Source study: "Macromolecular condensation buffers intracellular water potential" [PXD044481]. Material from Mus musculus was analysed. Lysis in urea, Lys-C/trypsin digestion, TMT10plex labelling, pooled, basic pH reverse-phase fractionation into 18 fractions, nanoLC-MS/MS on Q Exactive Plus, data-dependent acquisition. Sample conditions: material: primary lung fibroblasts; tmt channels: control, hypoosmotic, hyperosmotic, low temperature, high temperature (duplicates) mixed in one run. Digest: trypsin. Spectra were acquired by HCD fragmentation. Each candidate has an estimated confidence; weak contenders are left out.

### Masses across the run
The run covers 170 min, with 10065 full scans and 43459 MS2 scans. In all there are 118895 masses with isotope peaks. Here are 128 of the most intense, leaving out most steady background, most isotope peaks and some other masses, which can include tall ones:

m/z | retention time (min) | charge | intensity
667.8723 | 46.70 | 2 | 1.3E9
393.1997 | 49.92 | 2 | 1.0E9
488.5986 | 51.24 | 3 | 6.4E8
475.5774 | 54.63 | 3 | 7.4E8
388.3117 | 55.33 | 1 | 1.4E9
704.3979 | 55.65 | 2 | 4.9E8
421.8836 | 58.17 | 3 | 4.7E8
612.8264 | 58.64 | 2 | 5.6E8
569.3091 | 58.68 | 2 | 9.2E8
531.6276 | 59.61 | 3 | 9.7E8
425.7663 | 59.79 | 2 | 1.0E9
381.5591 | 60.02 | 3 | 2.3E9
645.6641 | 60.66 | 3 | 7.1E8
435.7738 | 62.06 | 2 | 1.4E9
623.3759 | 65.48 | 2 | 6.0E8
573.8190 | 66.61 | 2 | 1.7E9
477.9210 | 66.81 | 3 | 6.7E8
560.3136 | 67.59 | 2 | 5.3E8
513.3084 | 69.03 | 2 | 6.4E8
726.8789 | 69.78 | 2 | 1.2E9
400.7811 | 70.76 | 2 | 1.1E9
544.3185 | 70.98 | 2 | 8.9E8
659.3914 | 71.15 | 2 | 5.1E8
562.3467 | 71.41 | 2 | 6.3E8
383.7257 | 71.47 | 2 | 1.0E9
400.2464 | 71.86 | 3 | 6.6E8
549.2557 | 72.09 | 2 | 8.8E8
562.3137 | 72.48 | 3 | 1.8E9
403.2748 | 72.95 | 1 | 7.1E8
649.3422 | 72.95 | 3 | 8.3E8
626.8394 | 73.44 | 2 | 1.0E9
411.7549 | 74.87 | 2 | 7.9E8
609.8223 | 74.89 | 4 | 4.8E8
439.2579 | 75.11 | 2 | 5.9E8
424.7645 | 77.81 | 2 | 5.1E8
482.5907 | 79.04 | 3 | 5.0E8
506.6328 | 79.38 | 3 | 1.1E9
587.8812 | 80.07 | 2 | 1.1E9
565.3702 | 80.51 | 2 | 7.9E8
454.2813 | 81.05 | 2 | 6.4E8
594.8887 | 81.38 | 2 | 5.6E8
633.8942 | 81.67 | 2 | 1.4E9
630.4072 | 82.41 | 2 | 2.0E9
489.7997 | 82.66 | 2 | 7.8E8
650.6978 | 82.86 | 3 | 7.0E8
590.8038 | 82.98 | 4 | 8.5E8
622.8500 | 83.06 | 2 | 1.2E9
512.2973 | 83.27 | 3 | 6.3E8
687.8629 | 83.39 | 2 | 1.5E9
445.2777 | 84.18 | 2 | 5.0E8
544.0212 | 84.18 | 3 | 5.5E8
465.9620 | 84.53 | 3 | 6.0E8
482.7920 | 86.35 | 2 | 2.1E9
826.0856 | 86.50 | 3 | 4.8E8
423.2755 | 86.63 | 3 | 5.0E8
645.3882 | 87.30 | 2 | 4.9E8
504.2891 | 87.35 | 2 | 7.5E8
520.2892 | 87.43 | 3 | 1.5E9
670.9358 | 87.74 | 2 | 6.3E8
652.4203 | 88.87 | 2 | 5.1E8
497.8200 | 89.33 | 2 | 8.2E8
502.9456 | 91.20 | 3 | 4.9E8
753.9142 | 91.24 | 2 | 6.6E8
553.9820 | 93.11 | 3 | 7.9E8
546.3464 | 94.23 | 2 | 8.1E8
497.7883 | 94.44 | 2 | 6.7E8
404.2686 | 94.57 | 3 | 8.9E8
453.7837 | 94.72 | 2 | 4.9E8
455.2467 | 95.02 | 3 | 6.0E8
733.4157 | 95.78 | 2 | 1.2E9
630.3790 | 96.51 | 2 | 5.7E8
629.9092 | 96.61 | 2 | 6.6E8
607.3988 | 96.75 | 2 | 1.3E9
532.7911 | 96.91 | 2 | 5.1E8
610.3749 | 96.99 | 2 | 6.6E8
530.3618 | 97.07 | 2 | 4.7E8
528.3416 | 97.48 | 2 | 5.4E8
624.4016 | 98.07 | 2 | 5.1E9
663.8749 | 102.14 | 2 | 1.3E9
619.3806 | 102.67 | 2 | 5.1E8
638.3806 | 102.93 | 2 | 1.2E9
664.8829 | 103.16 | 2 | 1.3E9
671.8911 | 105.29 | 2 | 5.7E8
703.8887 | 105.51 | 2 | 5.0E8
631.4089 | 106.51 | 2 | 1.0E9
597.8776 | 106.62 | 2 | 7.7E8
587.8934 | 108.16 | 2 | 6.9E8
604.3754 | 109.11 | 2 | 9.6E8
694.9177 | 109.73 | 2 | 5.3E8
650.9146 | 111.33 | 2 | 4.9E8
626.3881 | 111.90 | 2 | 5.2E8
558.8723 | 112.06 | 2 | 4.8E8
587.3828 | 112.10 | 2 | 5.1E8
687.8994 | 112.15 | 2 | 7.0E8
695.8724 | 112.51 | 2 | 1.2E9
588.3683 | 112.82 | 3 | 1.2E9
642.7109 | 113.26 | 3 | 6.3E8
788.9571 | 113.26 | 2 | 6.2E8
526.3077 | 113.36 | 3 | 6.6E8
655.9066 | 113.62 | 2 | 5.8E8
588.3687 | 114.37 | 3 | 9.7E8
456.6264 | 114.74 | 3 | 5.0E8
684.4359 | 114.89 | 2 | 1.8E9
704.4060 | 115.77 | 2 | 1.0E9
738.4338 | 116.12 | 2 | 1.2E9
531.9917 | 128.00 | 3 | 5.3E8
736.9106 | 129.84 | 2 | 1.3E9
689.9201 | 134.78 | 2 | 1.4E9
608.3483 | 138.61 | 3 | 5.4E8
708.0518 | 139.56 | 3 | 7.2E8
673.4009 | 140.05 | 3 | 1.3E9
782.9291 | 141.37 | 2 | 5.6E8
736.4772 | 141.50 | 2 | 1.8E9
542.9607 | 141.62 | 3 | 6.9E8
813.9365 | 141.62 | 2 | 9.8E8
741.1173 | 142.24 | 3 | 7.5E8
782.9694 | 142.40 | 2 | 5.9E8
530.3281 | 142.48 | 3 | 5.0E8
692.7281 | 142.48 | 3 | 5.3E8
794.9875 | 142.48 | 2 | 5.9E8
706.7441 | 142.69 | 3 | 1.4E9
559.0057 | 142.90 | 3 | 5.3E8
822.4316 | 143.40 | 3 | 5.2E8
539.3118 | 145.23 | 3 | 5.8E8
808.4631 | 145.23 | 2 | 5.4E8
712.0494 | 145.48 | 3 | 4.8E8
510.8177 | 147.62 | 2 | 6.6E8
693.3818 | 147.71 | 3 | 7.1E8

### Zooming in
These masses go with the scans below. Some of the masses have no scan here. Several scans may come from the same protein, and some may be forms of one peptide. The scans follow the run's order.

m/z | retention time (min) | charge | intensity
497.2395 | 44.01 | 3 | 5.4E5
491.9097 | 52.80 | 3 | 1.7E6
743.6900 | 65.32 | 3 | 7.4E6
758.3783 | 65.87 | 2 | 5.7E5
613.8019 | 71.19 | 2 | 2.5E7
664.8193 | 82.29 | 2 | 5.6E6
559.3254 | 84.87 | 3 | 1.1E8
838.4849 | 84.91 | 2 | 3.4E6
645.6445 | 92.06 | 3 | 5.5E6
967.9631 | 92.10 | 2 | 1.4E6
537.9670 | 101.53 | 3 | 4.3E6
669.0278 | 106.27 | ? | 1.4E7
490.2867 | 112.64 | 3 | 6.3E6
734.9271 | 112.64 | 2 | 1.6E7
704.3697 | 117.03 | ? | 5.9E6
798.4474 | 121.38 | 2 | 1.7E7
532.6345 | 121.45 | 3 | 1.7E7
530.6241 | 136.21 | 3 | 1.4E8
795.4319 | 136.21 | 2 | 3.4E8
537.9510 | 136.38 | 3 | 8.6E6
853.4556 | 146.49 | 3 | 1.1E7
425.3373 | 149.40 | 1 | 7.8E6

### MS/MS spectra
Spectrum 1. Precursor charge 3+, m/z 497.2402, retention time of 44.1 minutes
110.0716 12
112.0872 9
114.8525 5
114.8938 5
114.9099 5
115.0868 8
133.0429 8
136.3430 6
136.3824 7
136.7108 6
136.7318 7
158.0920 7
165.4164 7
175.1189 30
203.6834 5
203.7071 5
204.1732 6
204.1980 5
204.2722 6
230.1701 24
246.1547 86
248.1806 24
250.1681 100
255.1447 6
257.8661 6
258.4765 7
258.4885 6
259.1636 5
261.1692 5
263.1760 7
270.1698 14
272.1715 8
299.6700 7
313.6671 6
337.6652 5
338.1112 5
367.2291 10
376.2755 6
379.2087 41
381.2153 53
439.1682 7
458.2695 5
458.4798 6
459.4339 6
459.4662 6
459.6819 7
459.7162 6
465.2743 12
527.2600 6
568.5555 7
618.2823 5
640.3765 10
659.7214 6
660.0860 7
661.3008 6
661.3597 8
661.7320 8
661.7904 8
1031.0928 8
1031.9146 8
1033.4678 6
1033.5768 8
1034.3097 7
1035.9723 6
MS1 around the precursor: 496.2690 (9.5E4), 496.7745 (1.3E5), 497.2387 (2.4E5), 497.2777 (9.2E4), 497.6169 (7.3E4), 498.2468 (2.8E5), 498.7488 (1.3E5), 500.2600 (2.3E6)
Marked peaks:
- 175.1189: y1 +R
- 618.2823: y6
- 367.2291: b1 +[TMT6plex]-H
- 527.2600: b2 +C[Carbamidomethyl]
- 313.6671: b3^2+ +V
- 158.0920: y1-17
- 110.0716: imm H
- 112.0872: imm R-17
- 133.0429: imm C(cam)
- 230.1701: intact tag
Likeliest peptide: [TMT6plex]-HC[Carbamidomethyl]VM[Oxidation]VEAAGDR
Probability correct: 0.90
Alternative assignments: none found

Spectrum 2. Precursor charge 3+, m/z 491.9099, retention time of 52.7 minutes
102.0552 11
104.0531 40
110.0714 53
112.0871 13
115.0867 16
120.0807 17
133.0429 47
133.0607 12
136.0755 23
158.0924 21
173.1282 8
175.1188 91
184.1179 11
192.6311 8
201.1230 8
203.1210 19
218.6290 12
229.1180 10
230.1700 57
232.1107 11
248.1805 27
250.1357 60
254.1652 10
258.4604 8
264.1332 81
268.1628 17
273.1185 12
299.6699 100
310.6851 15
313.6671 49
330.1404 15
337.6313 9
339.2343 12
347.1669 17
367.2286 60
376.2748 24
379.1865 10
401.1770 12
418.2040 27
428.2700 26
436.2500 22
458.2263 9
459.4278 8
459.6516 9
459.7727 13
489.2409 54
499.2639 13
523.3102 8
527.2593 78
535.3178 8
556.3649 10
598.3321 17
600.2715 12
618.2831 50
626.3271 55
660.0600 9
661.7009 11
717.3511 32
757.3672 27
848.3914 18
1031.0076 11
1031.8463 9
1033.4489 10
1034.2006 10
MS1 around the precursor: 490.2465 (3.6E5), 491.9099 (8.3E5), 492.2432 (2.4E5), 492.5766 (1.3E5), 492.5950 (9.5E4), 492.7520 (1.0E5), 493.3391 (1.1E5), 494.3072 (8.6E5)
Against scan 1, this peptide measures about 15.99 Da lighter. The peaks in common include that scan's b1, b2, b3^2+, y1 and y6.
Marked peaks:
- 175.1188: y1 +R
- 347.1669: y3 +GD
- 418.2040: y4 +A
- 489.2409: y5 +A
- 618.2831: y6 +E
- 717.3511: y7 +V
- 848.3914: y8 +M
- 367.2286: b1 +[TMT6plex]-H
- 184.1179: b1^2+
- 527.2593: b2 +C[Carbamidomethyl]
- 264.1332: b2^2+
- 626.3271: b3 +V
- 313.6671: b3^2+
- 757.3672: b4 +M
- 379.1865: b4^2+
- 158.0924: y1-17
- 273.1185: y2-17
- 330.1404: y3-17
- 401.1770: y4-17
- 600.2715: y6-18
- 339.2343: a1
- 499.2639: a2
- 598.3321: a3
- 201.1230: internal VE-28
- 229.1180: internal VE
- 102.0552: imm E
- 104.0531: imm M
- 110.0714: imm H
- 112.0871: imm R-17
- 133.0429: imm C(cam)
- 230.1700: intact tag
Likeliest peptide: [TMT6plex]-HC[Carbamidomethyl]VMVEAAGDR
Probability correct: 0.99
Alternative assignments: none found

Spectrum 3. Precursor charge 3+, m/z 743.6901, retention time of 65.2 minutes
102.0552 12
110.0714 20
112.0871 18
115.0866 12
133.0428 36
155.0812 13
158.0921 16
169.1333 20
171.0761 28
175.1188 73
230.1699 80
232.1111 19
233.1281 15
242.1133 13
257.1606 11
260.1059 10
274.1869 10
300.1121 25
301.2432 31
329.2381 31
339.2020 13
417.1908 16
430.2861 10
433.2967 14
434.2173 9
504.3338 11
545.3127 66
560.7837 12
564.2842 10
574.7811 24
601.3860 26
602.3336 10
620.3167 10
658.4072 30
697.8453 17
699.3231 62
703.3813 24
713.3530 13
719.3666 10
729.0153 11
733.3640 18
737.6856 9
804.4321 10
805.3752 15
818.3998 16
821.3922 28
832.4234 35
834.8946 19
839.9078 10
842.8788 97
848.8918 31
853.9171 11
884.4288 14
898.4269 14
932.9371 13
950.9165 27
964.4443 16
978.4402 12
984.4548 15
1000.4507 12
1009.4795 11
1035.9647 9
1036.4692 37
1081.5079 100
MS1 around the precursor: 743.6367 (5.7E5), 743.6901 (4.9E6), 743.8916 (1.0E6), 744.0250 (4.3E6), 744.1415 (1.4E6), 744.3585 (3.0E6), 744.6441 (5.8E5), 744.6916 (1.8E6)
Marked peaks:
- 175.1188: y1 +R
- 274.1869: y2 +V
- 434.2173: y3 +C[Carbamidomethyl]
- 620.3167: y5 +SV
- 821.3922: y7 +SN
- 984.4548: y8 +Y
- 1081.5079: y9 +P
- 699.3231: y11^2+ +C[Carbamidomethyl]R
- 842.8788: y14^2+ +GTE
- 950.9165: y16^2+ +TD
- 329.2381: b1 +[TMT6plex]-V
- 430.2861: b2 +T
- 545.3127: b3 +D
- 602.3336: b4 +G
- 703.3813: b5 +T
- 832.4234: b6 +E
- 574.7811: b8^2+ +C[Carbamidomethyl]R
- 805.3752: b12^2+
- 848.8918: b13^2+ +S
- 898.4269: b14^2+ +V
- 978.4402: b15^2+ +C[Carbamidomethyl]
- 158.0921: y1-17
- 257.1606: y2-17
- 417.1908: y3-17
- 301.2432: a1
- 804.4321: a6
- 737.6856: parent-18^3+
- 232.1111: internal VC[Carbamidomethyl]-28
- 260.1059: internal VC[Carbamidomethyl]
- 102.0552: imm E
- 112.0871: imm R-17
- 133.0428: imm C(cam)
- 230.1699: intact tag
Likeliest peptide: [TMT6plex]-VTDGTEC[Carbamidomethyl]RPYSNSVC[Carbamidomethyl]VR
Probability correct: 0.99
Alternative assignments: none found

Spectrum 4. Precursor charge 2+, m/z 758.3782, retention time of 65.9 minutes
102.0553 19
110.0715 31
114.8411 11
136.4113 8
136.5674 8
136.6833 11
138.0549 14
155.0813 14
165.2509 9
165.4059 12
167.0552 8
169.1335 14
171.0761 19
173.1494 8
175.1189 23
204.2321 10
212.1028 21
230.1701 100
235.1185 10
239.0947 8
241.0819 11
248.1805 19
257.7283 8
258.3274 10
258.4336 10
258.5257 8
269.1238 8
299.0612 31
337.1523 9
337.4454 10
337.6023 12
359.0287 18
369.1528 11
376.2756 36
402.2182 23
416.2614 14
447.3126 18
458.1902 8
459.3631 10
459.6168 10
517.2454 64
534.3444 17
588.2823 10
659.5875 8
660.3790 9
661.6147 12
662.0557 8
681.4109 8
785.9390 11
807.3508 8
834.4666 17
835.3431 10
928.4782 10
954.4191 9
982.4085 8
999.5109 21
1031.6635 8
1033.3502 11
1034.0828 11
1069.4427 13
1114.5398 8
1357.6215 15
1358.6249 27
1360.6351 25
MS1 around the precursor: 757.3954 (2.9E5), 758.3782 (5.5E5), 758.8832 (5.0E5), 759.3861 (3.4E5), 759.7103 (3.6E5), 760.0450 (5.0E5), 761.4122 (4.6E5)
Marked peaks:
- 376.2756: y1 +K[TMT6plex]
- 447.3126: y2 +A
- 534.3444: y3 +S
- 681.4109: y4 +F
- 928.4782: y6 +SC[Carbamidomethyl]
- 999.5109: y7 +A
- 1114.5398: y8 +D
- 402.2182: b2 +[TMT6plex]-GD
- 517.2454: b3 +D
- 588.2823: b4 +A
- 835.3431: b6 +SC[Carbamidomethyl]
- 982.4085: b7 +F
- 1069.4427: b8 +S
- 807.3508: a6
- 954.4191: a7
- 230.1701: intact tag
Likeliest peptide: [TMT6plex]-GDDASC[Carbamidomethyl]FSAK[TMT6plex]
Probability correct: 0.99
Alternative assignments: none found

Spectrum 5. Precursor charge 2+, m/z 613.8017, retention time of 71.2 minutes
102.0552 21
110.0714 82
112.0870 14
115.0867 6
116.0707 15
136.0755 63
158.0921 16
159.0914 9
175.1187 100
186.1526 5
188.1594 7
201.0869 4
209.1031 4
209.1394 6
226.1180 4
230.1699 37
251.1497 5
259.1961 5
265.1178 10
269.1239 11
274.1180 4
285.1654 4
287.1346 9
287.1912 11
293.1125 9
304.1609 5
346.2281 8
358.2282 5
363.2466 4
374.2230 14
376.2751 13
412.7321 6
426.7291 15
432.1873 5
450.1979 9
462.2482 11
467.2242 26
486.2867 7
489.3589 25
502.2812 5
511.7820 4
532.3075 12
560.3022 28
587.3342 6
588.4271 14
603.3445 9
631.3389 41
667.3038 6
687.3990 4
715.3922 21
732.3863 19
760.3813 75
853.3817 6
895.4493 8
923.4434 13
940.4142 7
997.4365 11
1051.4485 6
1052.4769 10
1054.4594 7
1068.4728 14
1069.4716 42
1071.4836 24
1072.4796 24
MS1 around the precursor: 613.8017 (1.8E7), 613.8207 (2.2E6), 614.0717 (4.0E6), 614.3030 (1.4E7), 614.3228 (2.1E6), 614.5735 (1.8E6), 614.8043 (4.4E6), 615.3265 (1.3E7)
Marked peaks:
- 175.1187: y1 +R
- 304.1609: y2 +E
- 467.2242: y3 +Y
- 667.3038: y5 +AE
- 853.3817: y6 +W
- 940.4142: y7 +S
- 287.1912: b1 +[TMT6plex]-G
- 374.2230: b2 +S
- 560.3022: b3 +W
- 631.3389: b4 +A
- 760.3813: b5 +E
- 923.4434: b6 +Y
- 1052.4769: b7 +E
- 158.0921: y1-17
- 287.1346: y2-17
- 450.1979: y3-17
- 259.1961: a1
- 346.2281: a2
- 532.3075: a3
- 603.3445: a4
- 732.3863: a5
- 895.4493: a6
- 201.0869: internal AE
- 265.1178: internal EY-28
- 274.1180: internal SW
- 293.1125: internal EY
- 102.0552: imm E
- 112.0870: imm R-17
- 136.0755: imm Y
- 159.0914: imm W
- 230.1699: intact tag
Likeliest peptide: [TMT6plex]-GSWAEYER
Probability correct: 0.99
Alternative assignments: none found

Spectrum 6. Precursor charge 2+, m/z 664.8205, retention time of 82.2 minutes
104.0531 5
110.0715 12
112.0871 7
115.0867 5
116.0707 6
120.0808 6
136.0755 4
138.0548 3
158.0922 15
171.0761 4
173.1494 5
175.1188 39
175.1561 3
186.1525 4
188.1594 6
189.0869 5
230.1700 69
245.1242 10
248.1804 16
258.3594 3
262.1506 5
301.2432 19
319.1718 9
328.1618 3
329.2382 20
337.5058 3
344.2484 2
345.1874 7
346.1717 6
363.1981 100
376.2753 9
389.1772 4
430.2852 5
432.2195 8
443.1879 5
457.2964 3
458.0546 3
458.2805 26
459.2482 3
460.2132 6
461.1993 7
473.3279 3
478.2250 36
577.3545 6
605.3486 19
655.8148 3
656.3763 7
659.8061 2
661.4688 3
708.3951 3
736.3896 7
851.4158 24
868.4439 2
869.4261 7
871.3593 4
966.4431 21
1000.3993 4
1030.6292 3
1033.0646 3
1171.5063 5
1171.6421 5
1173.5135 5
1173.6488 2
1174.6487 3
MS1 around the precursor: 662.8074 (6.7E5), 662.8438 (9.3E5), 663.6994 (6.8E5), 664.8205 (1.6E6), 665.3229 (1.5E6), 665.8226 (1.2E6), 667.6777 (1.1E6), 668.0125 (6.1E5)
Marked peaks:
- 175.1188: y1 +R
- 262.1506: y2 +S
- 363.1981: y3 +T
- 478.2250: y4 +D
- 871.3593: y7 +FMD
- 1000.3993: y8 +E
- 329.2382: b1 +[TMT6plex]-V
- 458.2805: b2 +E
- 605.3486: b3 +F
- 736.3896: b4 +M
- 851.4158: b5 +D
- 966.4431: b6 +D
- 158.0922: y1-17
- 245.1242: y2-17
- 345.1874: y3-18
- 346.1717: y3-17
- 460.2132: y4-18
- 461.1993: y4-17
- 301.2432: a1
- 430.2852: a2
- 577.3545: a3
- 708.3951: a4
- 655.8148: parent-18^2+
- 171.0761: internal TS-18
- 189.0869: internal TS
- 104.0531: imm M
- 112.0871: imm R-17
- 120.0808: imm F
- 230.1700: intact tag
Likeliest peptide: [TMT6plex]-VEFMDDTSR
Probability correct: 0.99
Alternative assignments: none found

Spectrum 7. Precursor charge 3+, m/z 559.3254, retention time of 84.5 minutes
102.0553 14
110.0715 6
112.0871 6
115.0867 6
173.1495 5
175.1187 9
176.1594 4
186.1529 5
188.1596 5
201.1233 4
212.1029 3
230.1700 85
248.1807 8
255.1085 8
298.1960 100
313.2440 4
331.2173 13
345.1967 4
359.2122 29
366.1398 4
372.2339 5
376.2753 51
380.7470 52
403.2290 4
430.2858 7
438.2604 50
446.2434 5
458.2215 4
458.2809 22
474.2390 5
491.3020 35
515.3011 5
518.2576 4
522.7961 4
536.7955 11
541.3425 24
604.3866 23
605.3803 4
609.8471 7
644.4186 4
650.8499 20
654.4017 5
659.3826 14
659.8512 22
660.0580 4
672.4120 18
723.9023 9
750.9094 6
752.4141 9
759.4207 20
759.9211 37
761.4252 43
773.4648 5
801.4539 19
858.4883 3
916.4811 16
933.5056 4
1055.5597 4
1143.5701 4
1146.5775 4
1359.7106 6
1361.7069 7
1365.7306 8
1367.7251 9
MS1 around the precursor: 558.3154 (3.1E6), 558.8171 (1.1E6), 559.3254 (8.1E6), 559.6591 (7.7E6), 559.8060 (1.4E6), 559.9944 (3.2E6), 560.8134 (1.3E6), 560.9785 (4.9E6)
Marked peaks:
- 376.2753: y1 +K[TMT6plex]
- 491.3020: y2 +D
- 604.3866: y3 +L
- 380.7470: y4^2+ +R
- 438.2604: y5^2+ +D
- 609.8471: y8^2+ +TLE
- 659.3826: y9^2+ +V
- 359.2122: b1 +[TMT6plex]-E
- 458.2809: b2 +V
- 672.4120: b4 +TL
- 801.4539: b5 +E
- 916.4811: b6 +D
- 536.7955: b7^2+ +R
- 650.8499: b9^2+ +LD
- 372.2339: y4-17^2+
- 858.4883: y5-17
- 654.4017: b4-18
- 1055.5597: b7-17
- 331.2173: a1
- 430.2858: a2
- 644.4186: a4
- 773.4648: a5
- 201.1233: internal VT
- 102.0553: imm E
- 112.0871: imm R-17
- 230.1700: intact tag
Likeliest peptide: [TMT6plex]-EVTLEDRLDK[TMT6plex]
Probability correct: 0.99
Alternative assignments: none found

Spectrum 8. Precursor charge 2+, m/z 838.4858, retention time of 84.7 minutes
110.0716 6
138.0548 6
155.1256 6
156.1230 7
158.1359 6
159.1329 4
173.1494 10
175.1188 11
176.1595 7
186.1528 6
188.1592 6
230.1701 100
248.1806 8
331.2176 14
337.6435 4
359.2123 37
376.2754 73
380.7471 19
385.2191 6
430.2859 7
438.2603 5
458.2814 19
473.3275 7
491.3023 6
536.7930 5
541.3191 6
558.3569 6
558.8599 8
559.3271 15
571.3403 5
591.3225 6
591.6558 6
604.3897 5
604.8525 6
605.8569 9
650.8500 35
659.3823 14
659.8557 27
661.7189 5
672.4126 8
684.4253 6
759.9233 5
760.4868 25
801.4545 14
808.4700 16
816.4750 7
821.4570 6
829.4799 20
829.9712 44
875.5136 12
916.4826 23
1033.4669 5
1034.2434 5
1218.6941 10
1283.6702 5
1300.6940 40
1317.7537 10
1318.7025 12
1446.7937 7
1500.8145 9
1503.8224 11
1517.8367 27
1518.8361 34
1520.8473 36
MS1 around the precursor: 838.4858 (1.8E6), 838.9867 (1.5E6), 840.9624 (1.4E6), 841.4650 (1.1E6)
Same neutral mass as scan 7, in a different charge state and at about the same time. Recurring here: that scan's b6, b7^2+, b9^2+, y1, y2, y3, y5^2+ and y9^2+.
Marked peaks:
- 376.2754: y1 +K[TMT6plex]
- 491.3023: y2 +D
- 604.3897: y3 +L
- 760.4868: y4 +R
- 875.5136: y5 +D
- 438.2603: y5^2+
- 1218.6941: y8 +TLE
- 1317.7537: y9 +V
- 659.3823: y9^2+
- 359.2123: b1 +[TMT6plex]-E
- 458.2814: b2 +V
- 559.3271: b3 +T
- 672.4126: b4 +L
- 801.4545: b5 +E
- 916.4826: b6 +D
- 536.7930: b7^2+ +R
- 1300.6940: b9 +LD
- 650.8500: b9^2+
- 541.3191: b3-18
- 1283.6702: b9-17
- 331.2176: a1
- 430.2859: a2
- 829.4799: parent-18^2+
- 829.9712: parent-17^2+
- 385.2191: internal DRL
- 230.1701: intact tag
Likeliest peptide: [TMT6plex]-EVTLEDRLDK[TMT6plex]
Probability correct: 0.99
Alternative assignments: none found

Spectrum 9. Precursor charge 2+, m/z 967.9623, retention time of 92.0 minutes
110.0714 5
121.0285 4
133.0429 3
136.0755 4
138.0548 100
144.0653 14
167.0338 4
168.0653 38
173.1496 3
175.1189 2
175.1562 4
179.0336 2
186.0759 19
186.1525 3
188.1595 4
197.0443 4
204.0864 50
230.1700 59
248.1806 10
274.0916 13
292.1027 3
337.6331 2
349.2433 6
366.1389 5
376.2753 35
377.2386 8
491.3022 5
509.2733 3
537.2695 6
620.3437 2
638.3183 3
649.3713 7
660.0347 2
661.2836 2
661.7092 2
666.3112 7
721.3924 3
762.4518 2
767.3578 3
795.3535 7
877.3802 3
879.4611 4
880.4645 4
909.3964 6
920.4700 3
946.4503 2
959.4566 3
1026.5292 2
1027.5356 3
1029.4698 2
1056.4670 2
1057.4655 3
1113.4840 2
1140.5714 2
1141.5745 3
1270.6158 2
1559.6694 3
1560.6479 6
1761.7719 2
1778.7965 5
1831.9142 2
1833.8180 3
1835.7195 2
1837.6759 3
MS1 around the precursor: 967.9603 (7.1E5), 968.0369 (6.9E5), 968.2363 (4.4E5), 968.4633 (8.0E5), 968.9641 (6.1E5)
Marked peaks:
- 376.2753: y1 +K[TMT6plex]
- 491.3022: y2 +D
- 620.3437: y3 +E
- 721.3924: y4 +T
- 879.4611: y6 +GT
- 1026.5292: y7 +F
- 1140.5714: y8 +N
- 377.2386: b1 +[TMT6plex]-F
- 537.2695: b2 +C[Carbamidomethyl]
- 666.3112: b3 +E
- 795.3535: b4 +E
- 909.3964: b5 +N
- 1056.4670: b6 +F
- 1113.4840: b7 +G
- 349.2433: a1
- 509.2733: a2
- 638.3183: a3
- 767.3578: a4
- 959.4566: parent-17^2+
- 133.0429: imm C(cam)
- 230.1700: intact tag
- 880.4645: y6 13C
- 1027.5356: y7 13C
- 1141.5745: y8 13C
Likeliest peptide: [TMT6plex]-FC[Carbamidomethyl]EENFGTTEDK[TMT6plex]
Probability correct: 0.99
Alternative assignments: none found

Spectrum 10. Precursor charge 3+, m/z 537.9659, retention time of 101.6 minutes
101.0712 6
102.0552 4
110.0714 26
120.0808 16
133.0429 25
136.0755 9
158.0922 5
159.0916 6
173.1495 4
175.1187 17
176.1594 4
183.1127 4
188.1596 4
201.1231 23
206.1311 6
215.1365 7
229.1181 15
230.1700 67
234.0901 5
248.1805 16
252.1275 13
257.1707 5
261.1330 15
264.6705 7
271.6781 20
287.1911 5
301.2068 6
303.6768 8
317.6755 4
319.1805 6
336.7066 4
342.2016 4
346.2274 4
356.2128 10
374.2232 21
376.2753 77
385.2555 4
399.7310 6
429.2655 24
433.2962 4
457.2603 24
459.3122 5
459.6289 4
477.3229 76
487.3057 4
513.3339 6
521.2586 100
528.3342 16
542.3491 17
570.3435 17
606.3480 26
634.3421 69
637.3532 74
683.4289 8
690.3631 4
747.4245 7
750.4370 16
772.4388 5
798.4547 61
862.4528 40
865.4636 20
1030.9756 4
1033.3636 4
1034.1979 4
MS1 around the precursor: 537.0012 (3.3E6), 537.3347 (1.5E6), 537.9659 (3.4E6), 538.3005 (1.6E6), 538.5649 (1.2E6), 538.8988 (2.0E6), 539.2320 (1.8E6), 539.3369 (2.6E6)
Marked peaks:
- 376.2753: y1 +K[TMT6plex]
- 477.3229: y2 +T
- 637.3532: y3 +C[Carbamidomethyl]
- 319.1805: y3^2+
- 750.4370: y4 +I
- 865.4636: y5 +D
- 287.1911: b1 +[TMT6plex]-G
- 374.2232: b2 +S
- 521.2586: b3 +M[Oxidation]
- 634.3421: b4 +I
- 747.4245: b5 +L
- 862.4528: b6 +D
- 459.3122: y2-18
- 356.2128: b2-18
- 457.2603: b3-64
- 570.3435: b4-64
- 683.4289: b5-64
- 798.4547: b6-64
- 346.2274: a2
- 606.3480: a4
- 201.1231: internal LD-28
- 229.1181: internal LD
- 342.2016: internal ILD
- 133.0429: imm C(cam)
- 230.1700: intact tag
Likeliest peptide: [TMT6plex]-GSM[Oxidation]ILDIC[Carbamidomethyl]TK[TMT6plex]
Probability correct: 0.99
Alternative assignments: none found

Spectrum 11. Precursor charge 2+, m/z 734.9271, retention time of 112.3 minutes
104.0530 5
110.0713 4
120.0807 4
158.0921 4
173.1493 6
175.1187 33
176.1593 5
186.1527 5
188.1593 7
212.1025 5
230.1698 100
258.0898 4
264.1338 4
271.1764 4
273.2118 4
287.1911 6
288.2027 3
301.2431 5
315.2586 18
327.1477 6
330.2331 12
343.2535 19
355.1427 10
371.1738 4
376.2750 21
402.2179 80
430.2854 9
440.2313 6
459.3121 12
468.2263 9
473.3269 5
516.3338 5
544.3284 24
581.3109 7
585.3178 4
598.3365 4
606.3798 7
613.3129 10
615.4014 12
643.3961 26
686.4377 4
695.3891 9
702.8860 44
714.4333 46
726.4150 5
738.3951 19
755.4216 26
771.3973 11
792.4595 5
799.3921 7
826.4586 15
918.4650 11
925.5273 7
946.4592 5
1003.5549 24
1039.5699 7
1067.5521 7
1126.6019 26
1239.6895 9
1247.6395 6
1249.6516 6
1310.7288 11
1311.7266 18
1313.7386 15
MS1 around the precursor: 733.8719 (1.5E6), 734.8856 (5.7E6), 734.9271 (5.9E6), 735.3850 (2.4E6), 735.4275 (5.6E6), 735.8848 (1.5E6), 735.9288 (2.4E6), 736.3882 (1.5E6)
Marked peaks:
- 175.1187: y1 +R
- 288.2027: y2 +L
- 755.4216: y6
- 826.4586: y7 +A
- 925.5273: y8 +V
- 1039.5699: y9 +N
- 1126.6019: y10 +S
- 343.2535: b1 +[TMT6plex]-L
- 430.2854: b2 +S
- 544.3284: b3 +N
- 643.3961: b4 +V
- 714.4333: b5 +A
- 158.0921: y1-17
- 271.1764: y2-17
- 738.3951: y6-17
- 315.2586: a1
- 516.3338: a3
- 615.4014: a4
- 686.4377: a5
- 726.4150: parent-17^2+
- 355.1427: internal PPC[Carbamidomethyl]
- 371.1738: internal PC[Carbamidomethyl]I
- 468.2263: internal PPC[Carbamidomethyl]I
- 581.3109: internal PPC[Carbamidomethyl]IL
- 230.1698: intact tag
Likeliest peptide: [TMT6plex]-LSNVAPPC[Carbamidomethyl]ILR
Probability correct: 0.99
Alternative assignments: none found
Likely co-fragmented peptide: [TMT6plex]-GDPNWFM[Oxidation]K[TMT6plex] (2+), giving y1 376.2750, b2 402.2179, b4 613.3129, b5 799.3921, b6 946.4592, y6 1067.5521

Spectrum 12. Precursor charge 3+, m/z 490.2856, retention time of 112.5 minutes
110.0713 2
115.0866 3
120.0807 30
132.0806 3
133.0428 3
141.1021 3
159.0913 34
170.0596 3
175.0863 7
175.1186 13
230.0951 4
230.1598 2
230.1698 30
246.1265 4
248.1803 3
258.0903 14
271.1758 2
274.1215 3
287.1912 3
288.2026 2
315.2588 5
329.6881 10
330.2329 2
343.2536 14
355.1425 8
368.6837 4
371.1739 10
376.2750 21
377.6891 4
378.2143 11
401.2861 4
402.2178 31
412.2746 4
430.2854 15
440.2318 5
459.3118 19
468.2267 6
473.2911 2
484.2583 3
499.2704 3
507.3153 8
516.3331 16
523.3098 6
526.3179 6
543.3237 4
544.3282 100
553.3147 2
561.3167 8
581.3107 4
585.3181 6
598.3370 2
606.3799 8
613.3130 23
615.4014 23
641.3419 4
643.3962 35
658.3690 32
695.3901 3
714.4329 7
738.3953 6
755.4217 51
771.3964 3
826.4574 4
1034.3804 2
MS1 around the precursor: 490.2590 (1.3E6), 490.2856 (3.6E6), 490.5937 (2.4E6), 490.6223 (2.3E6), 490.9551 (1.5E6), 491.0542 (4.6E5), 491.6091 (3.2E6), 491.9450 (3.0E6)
Same neutral mass as scan 11, in a different charge state and at about the same time. Recurring here: that scan's b2, b3, b4, b5, y1, y2, y6 and y7.
Marked peaks:
- 175.1186: y1 +R
- 288.2026: y2 +L
- 401.2861: y3 +I
- 561.3167: y4 +C[Carbamidomethyl]
- 658.3690: y5 +P
- 329.6881: y5^2+
- 755.4217: y6 +P
- 378.2143: y6^2+
- 826.4574: y7 +A
- 343.2536: b1 +[TMT6plex]-L
- 430.2854: b2 +S
- 544.3282: b3 +N
- 643.3962: b4 +V
- 714.4329: b5 +A
- 271.1758: y2-17
- 641.3419: y5-17
- 738.3953: y6-17
- 412.2746: b2-18
- 526.3179: b3-18
- 315.2588: a1
- 516.3331: a3
- 615.4014: a4
- 230.0951: internal PC[Carbamidomethyl]-28
- 246.1265: internal C[Carbamidomethyl]I-28
- 258.0903: internal PC[Carbamidomethyl]
- 274.1215: internal C[Carbamidomethyl]I
- 355.1425: internal PPC[Carbamidomethyl]
- 371.1739: internal PC[Carbamidomethyl]I
- 468.2267: internal PPC[Carbamidomethyl]I
- 484.2583: internal PC[Carbamidomethyl]IL
- 581.3107: internal PPC[Carbamidomethyl]IL
- 133.0428: imm C(cam)
- 230.1698: intact tag
Likeliest peptide: [TMT6plex]-LSNVAPPC[Carbamidomethyl]ILR
Probability correct: 0.99
Alternative assignments: none found

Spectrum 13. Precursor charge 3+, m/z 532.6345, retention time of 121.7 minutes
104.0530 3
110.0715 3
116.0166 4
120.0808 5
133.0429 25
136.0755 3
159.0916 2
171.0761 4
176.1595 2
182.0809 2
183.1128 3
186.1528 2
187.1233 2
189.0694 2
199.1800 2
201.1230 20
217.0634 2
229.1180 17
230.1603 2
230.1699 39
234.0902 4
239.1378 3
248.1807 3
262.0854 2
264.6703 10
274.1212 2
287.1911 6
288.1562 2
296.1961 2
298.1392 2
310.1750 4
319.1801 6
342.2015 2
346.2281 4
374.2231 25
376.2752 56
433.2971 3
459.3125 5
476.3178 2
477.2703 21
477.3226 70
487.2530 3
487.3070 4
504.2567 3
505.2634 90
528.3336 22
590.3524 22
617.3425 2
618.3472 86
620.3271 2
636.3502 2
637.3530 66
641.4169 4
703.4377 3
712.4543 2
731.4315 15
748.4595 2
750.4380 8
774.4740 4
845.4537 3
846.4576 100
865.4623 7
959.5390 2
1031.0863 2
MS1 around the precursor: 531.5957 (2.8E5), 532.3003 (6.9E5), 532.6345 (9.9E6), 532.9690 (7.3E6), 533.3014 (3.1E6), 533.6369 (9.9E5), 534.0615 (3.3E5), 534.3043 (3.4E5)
Compared with scan 10, this peptide measures about 15.99 Da lighter. Recurring here: scan 10's b1, b2, y1, y2, y3, y3^2+, y4 and y5. Moved by the same mass: that scan's b3 to 505.2634, b4 to 618.3472, b5 to 731.4315, b6 to 846.4576.
Marked peaks:
- 376.2752: y1 +K[TMT6plex]
- 477.3226: y2 +T
- 637.3530: y3 +C[Carbamidomethyl]
- 319.1801: y3^2+
- 750.4380: y4 +I
- 865.4623: y5 +D
- 287.1911: b1 +[TMT6plex]-G
- 374.2231: b2 +S
- 505.2634: b3 +M
- 618.3472: b4 +I
- 731.4315: b5 +L
- 846.4576: b6 +D
- 959.5390: b7 +I
- 459.3125: y2-18
- 230.1603: y2-18^2+
- 620.3271: y3-17
- 310.1750: y3-18^2+
- 487.2530: b3-18
- 346.2281: a2
- 477.2703: a3
- 590.3524: a4
- 703.4377: a5
- 201.1230: internal LD-28
- 229.1180: internal LD
- 234.0902: internal C[Carbamidomethyl]T-28
- 262.0854: internal C[Carbamidomethyl]T
- 274.1212: internal IC[Carbamidomethyl]
- 342.2015: internal ILD
- 104.0530: imm M
- 133.0429: imm C(cam)
- 230.1699: intact tag
Likeliest peptide: [TMT6plex]-GSMILDIC[Carbamidomethyl]TK[TMT6plex]
Probability correct: 0.99
Alternative assignments: none found

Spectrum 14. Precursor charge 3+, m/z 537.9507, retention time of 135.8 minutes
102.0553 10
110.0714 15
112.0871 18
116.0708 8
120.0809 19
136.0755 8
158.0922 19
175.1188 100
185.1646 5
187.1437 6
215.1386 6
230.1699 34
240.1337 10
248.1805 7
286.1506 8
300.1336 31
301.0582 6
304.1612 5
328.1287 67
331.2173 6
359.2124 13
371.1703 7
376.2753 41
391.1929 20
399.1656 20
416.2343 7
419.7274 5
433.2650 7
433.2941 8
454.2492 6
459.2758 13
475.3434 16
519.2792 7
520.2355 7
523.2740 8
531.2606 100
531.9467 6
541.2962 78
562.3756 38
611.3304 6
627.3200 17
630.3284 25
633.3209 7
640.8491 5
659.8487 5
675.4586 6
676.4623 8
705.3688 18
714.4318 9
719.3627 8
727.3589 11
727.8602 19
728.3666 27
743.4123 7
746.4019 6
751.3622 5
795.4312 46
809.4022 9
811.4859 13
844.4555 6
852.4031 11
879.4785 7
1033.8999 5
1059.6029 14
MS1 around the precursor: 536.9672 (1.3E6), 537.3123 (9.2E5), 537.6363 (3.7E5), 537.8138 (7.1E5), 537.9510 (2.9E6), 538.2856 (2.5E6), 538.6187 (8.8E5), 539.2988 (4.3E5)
Marked peaks: no assignments
Likeliest peptide: not identified

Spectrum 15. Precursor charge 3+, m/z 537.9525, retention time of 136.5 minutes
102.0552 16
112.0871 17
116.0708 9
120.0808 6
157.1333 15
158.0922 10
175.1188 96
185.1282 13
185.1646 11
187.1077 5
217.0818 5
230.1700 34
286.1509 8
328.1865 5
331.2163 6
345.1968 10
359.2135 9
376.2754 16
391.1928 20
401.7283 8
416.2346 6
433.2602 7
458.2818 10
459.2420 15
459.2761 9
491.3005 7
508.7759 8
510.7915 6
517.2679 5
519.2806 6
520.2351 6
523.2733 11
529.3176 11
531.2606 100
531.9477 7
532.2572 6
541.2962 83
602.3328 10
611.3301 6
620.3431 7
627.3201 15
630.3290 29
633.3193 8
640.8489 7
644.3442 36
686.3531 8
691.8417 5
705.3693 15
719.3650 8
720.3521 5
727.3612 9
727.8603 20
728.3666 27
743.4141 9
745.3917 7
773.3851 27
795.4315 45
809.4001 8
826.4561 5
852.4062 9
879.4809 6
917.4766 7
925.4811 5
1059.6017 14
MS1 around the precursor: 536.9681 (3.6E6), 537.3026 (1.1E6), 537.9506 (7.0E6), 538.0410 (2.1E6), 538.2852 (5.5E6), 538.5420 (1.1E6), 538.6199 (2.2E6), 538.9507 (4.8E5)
Marked peaks: no assignments
Likeliest peptide: no peptide assigned

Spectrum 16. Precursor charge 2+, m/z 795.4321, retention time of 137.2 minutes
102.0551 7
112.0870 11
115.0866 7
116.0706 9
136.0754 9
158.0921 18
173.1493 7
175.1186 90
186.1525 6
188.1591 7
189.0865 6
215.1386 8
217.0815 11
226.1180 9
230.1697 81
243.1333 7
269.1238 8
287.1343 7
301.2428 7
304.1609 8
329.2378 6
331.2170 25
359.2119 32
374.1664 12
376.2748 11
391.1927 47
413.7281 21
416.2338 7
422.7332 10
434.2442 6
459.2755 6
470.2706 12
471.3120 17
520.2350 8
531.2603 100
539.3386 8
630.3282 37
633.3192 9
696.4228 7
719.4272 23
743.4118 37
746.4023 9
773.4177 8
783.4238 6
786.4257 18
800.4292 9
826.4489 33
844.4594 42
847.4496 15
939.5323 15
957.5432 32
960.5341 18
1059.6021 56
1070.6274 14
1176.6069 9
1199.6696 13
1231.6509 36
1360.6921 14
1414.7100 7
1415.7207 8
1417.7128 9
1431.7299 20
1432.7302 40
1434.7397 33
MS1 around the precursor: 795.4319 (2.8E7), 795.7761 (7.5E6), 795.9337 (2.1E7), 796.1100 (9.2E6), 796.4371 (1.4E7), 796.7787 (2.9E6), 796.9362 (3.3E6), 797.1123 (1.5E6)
Marked peaks:
- 175.1186: y1 +R
- 304.1609: y2 +E
- 391.1927: y3 +S
- 520.2350: y4 +E
- 633.3192: y5 +L
- 746.4023: y6 +L
- 847.4496: y7 +T
- 960.5341: y8 +L
- 1059.6021: y9 +V
- 1231.6509: y11 +GD
- 359.2119: b1 +[TMT6plex]-E
- 416.2338: b2 +G
- 531.2603: b3 +D
- 630.3282: b4 +V
- 743.4118: b5 +L
- 844.4594: b6 +T
- 957.5432: b7 +L
- 1070.6274: b8 +L
- 1199.6696: b9 +E
- 158.0921: y1-17
- 287.1343: y2-17
- 374.1664: y3-17
- 826.4489: b6-18
- 939.5323: b7-18
- 331.2170: a1
- 786.4257: parent-18^2+
- 189.0865: internal ES-28
- 215.1386: internal LT
- 217.0815: internal ES
- 243.1333: internal LE
- 102.0551: imm E
- 112.0870: imm R-17
- 230.1697: intact tag
Likeliest peptide: [TMT6plex]-EGDVLTLLESER
Probability correct: 0.99
Alternative assignments: none found

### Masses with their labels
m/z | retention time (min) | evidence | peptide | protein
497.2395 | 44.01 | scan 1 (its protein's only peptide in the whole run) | [TMT6plex]-HC[Carbamidomethyl]VM[Oxidation]VEAAGDR | Ric8a (rests on one peptide)
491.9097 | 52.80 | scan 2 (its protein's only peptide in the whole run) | [TMT6plex]-HC[Carbamidomethyl]VMVEAAGDR | Ric8a (rests on one peptide)
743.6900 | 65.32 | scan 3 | [TMT6plex]-VTDGTEC[Carbamidomethyl]RPYSNSVC[Carbamidomethyl]VR | Adamts5
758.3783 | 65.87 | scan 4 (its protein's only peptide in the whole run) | [TMT6plex]-GDDASC[Carbamidomethyl]FSAK[TMT6plex] | Yeats2 (rests on one peptide)
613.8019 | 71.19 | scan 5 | [TMT6plex]-GSWAEYER | Adamts5
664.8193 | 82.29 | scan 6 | [TMT6plex]-VEFMDDTSR | Rps28
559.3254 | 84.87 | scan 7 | [TMT6plex]-EVTLEDRLDK[TMT6plex] | C3 of Bos taurus, a contaminant
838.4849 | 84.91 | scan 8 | [TMT6plex]-EVTLEDRLDK[TMT6plex] | C3 of Bos taurus, a contaminant
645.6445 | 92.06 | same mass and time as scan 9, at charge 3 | [TMT6plex]-FC[Carbamidomethyl]EENFGTTEDK[TMT6plex] | Adamts5
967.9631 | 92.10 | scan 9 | [TMT6plex]-FC[Carbamidomethyl]EENFGTTEDK[TMT6plex] | Adamts5
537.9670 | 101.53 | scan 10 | [TMT6plex]-GSM[Oxidation]ILDIC[Carbamidomethyl]TK[TMT6plex] | C3 of Bos taurus, a contaminant
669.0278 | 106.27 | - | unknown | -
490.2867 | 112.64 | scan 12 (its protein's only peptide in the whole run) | [TMT6plex]-LSNVAPPC[Carbamidomethyl]ILR | Mapre3 (rests on one peptide)
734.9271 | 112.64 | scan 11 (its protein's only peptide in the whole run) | [TMT6plex]-LSNVAPPC[Carbamidomethyl]ILR | Mapre3 (rests on one peptide)
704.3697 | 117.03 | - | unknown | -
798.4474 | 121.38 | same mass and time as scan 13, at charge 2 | [TMT6plex]-GSMILDIC[Carbamidomethyl]TK[TMT6plex] | C3 of Bos taurus, a contaminant
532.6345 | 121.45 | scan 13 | [TMT6plex]-GSMILDIC[Carbamidomethyl]TK[TMT6plex] | C3 of Bos taurus, a contaminant
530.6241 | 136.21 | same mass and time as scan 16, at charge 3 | [TMT6plex]-EGDVLTLLESER | Rps28
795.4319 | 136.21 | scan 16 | [TMT6plex]-EGDVLTLLESER | Rps28
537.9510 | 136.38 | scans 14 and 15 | unknown | -
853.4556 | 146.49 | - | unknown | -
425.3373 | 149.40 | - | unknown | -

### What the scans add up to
- Scans 3, 5 and 9: 3 peptides of A disintegrin and metalloproteinase with thrombospondin motifs 5 (Adamts5, Q9R001). These scans cover residues 173-180, 425-436 and 684-700 of its 930 residues.
- Scans 6 and 16: 2 peptides of Small ribosomal subunit protein eS28 (Rps28, P62858). These scans cover residues 32-40 and 52-63 of its 69 residues.
- Scans 7, 8, 10 and 13: 2 peptides of Complement C3 (C3, Q2UVX4, Bos taurus), a common contaminant. These scans cover residues 1381-1390 and 1524-1533 of its 1661 residues.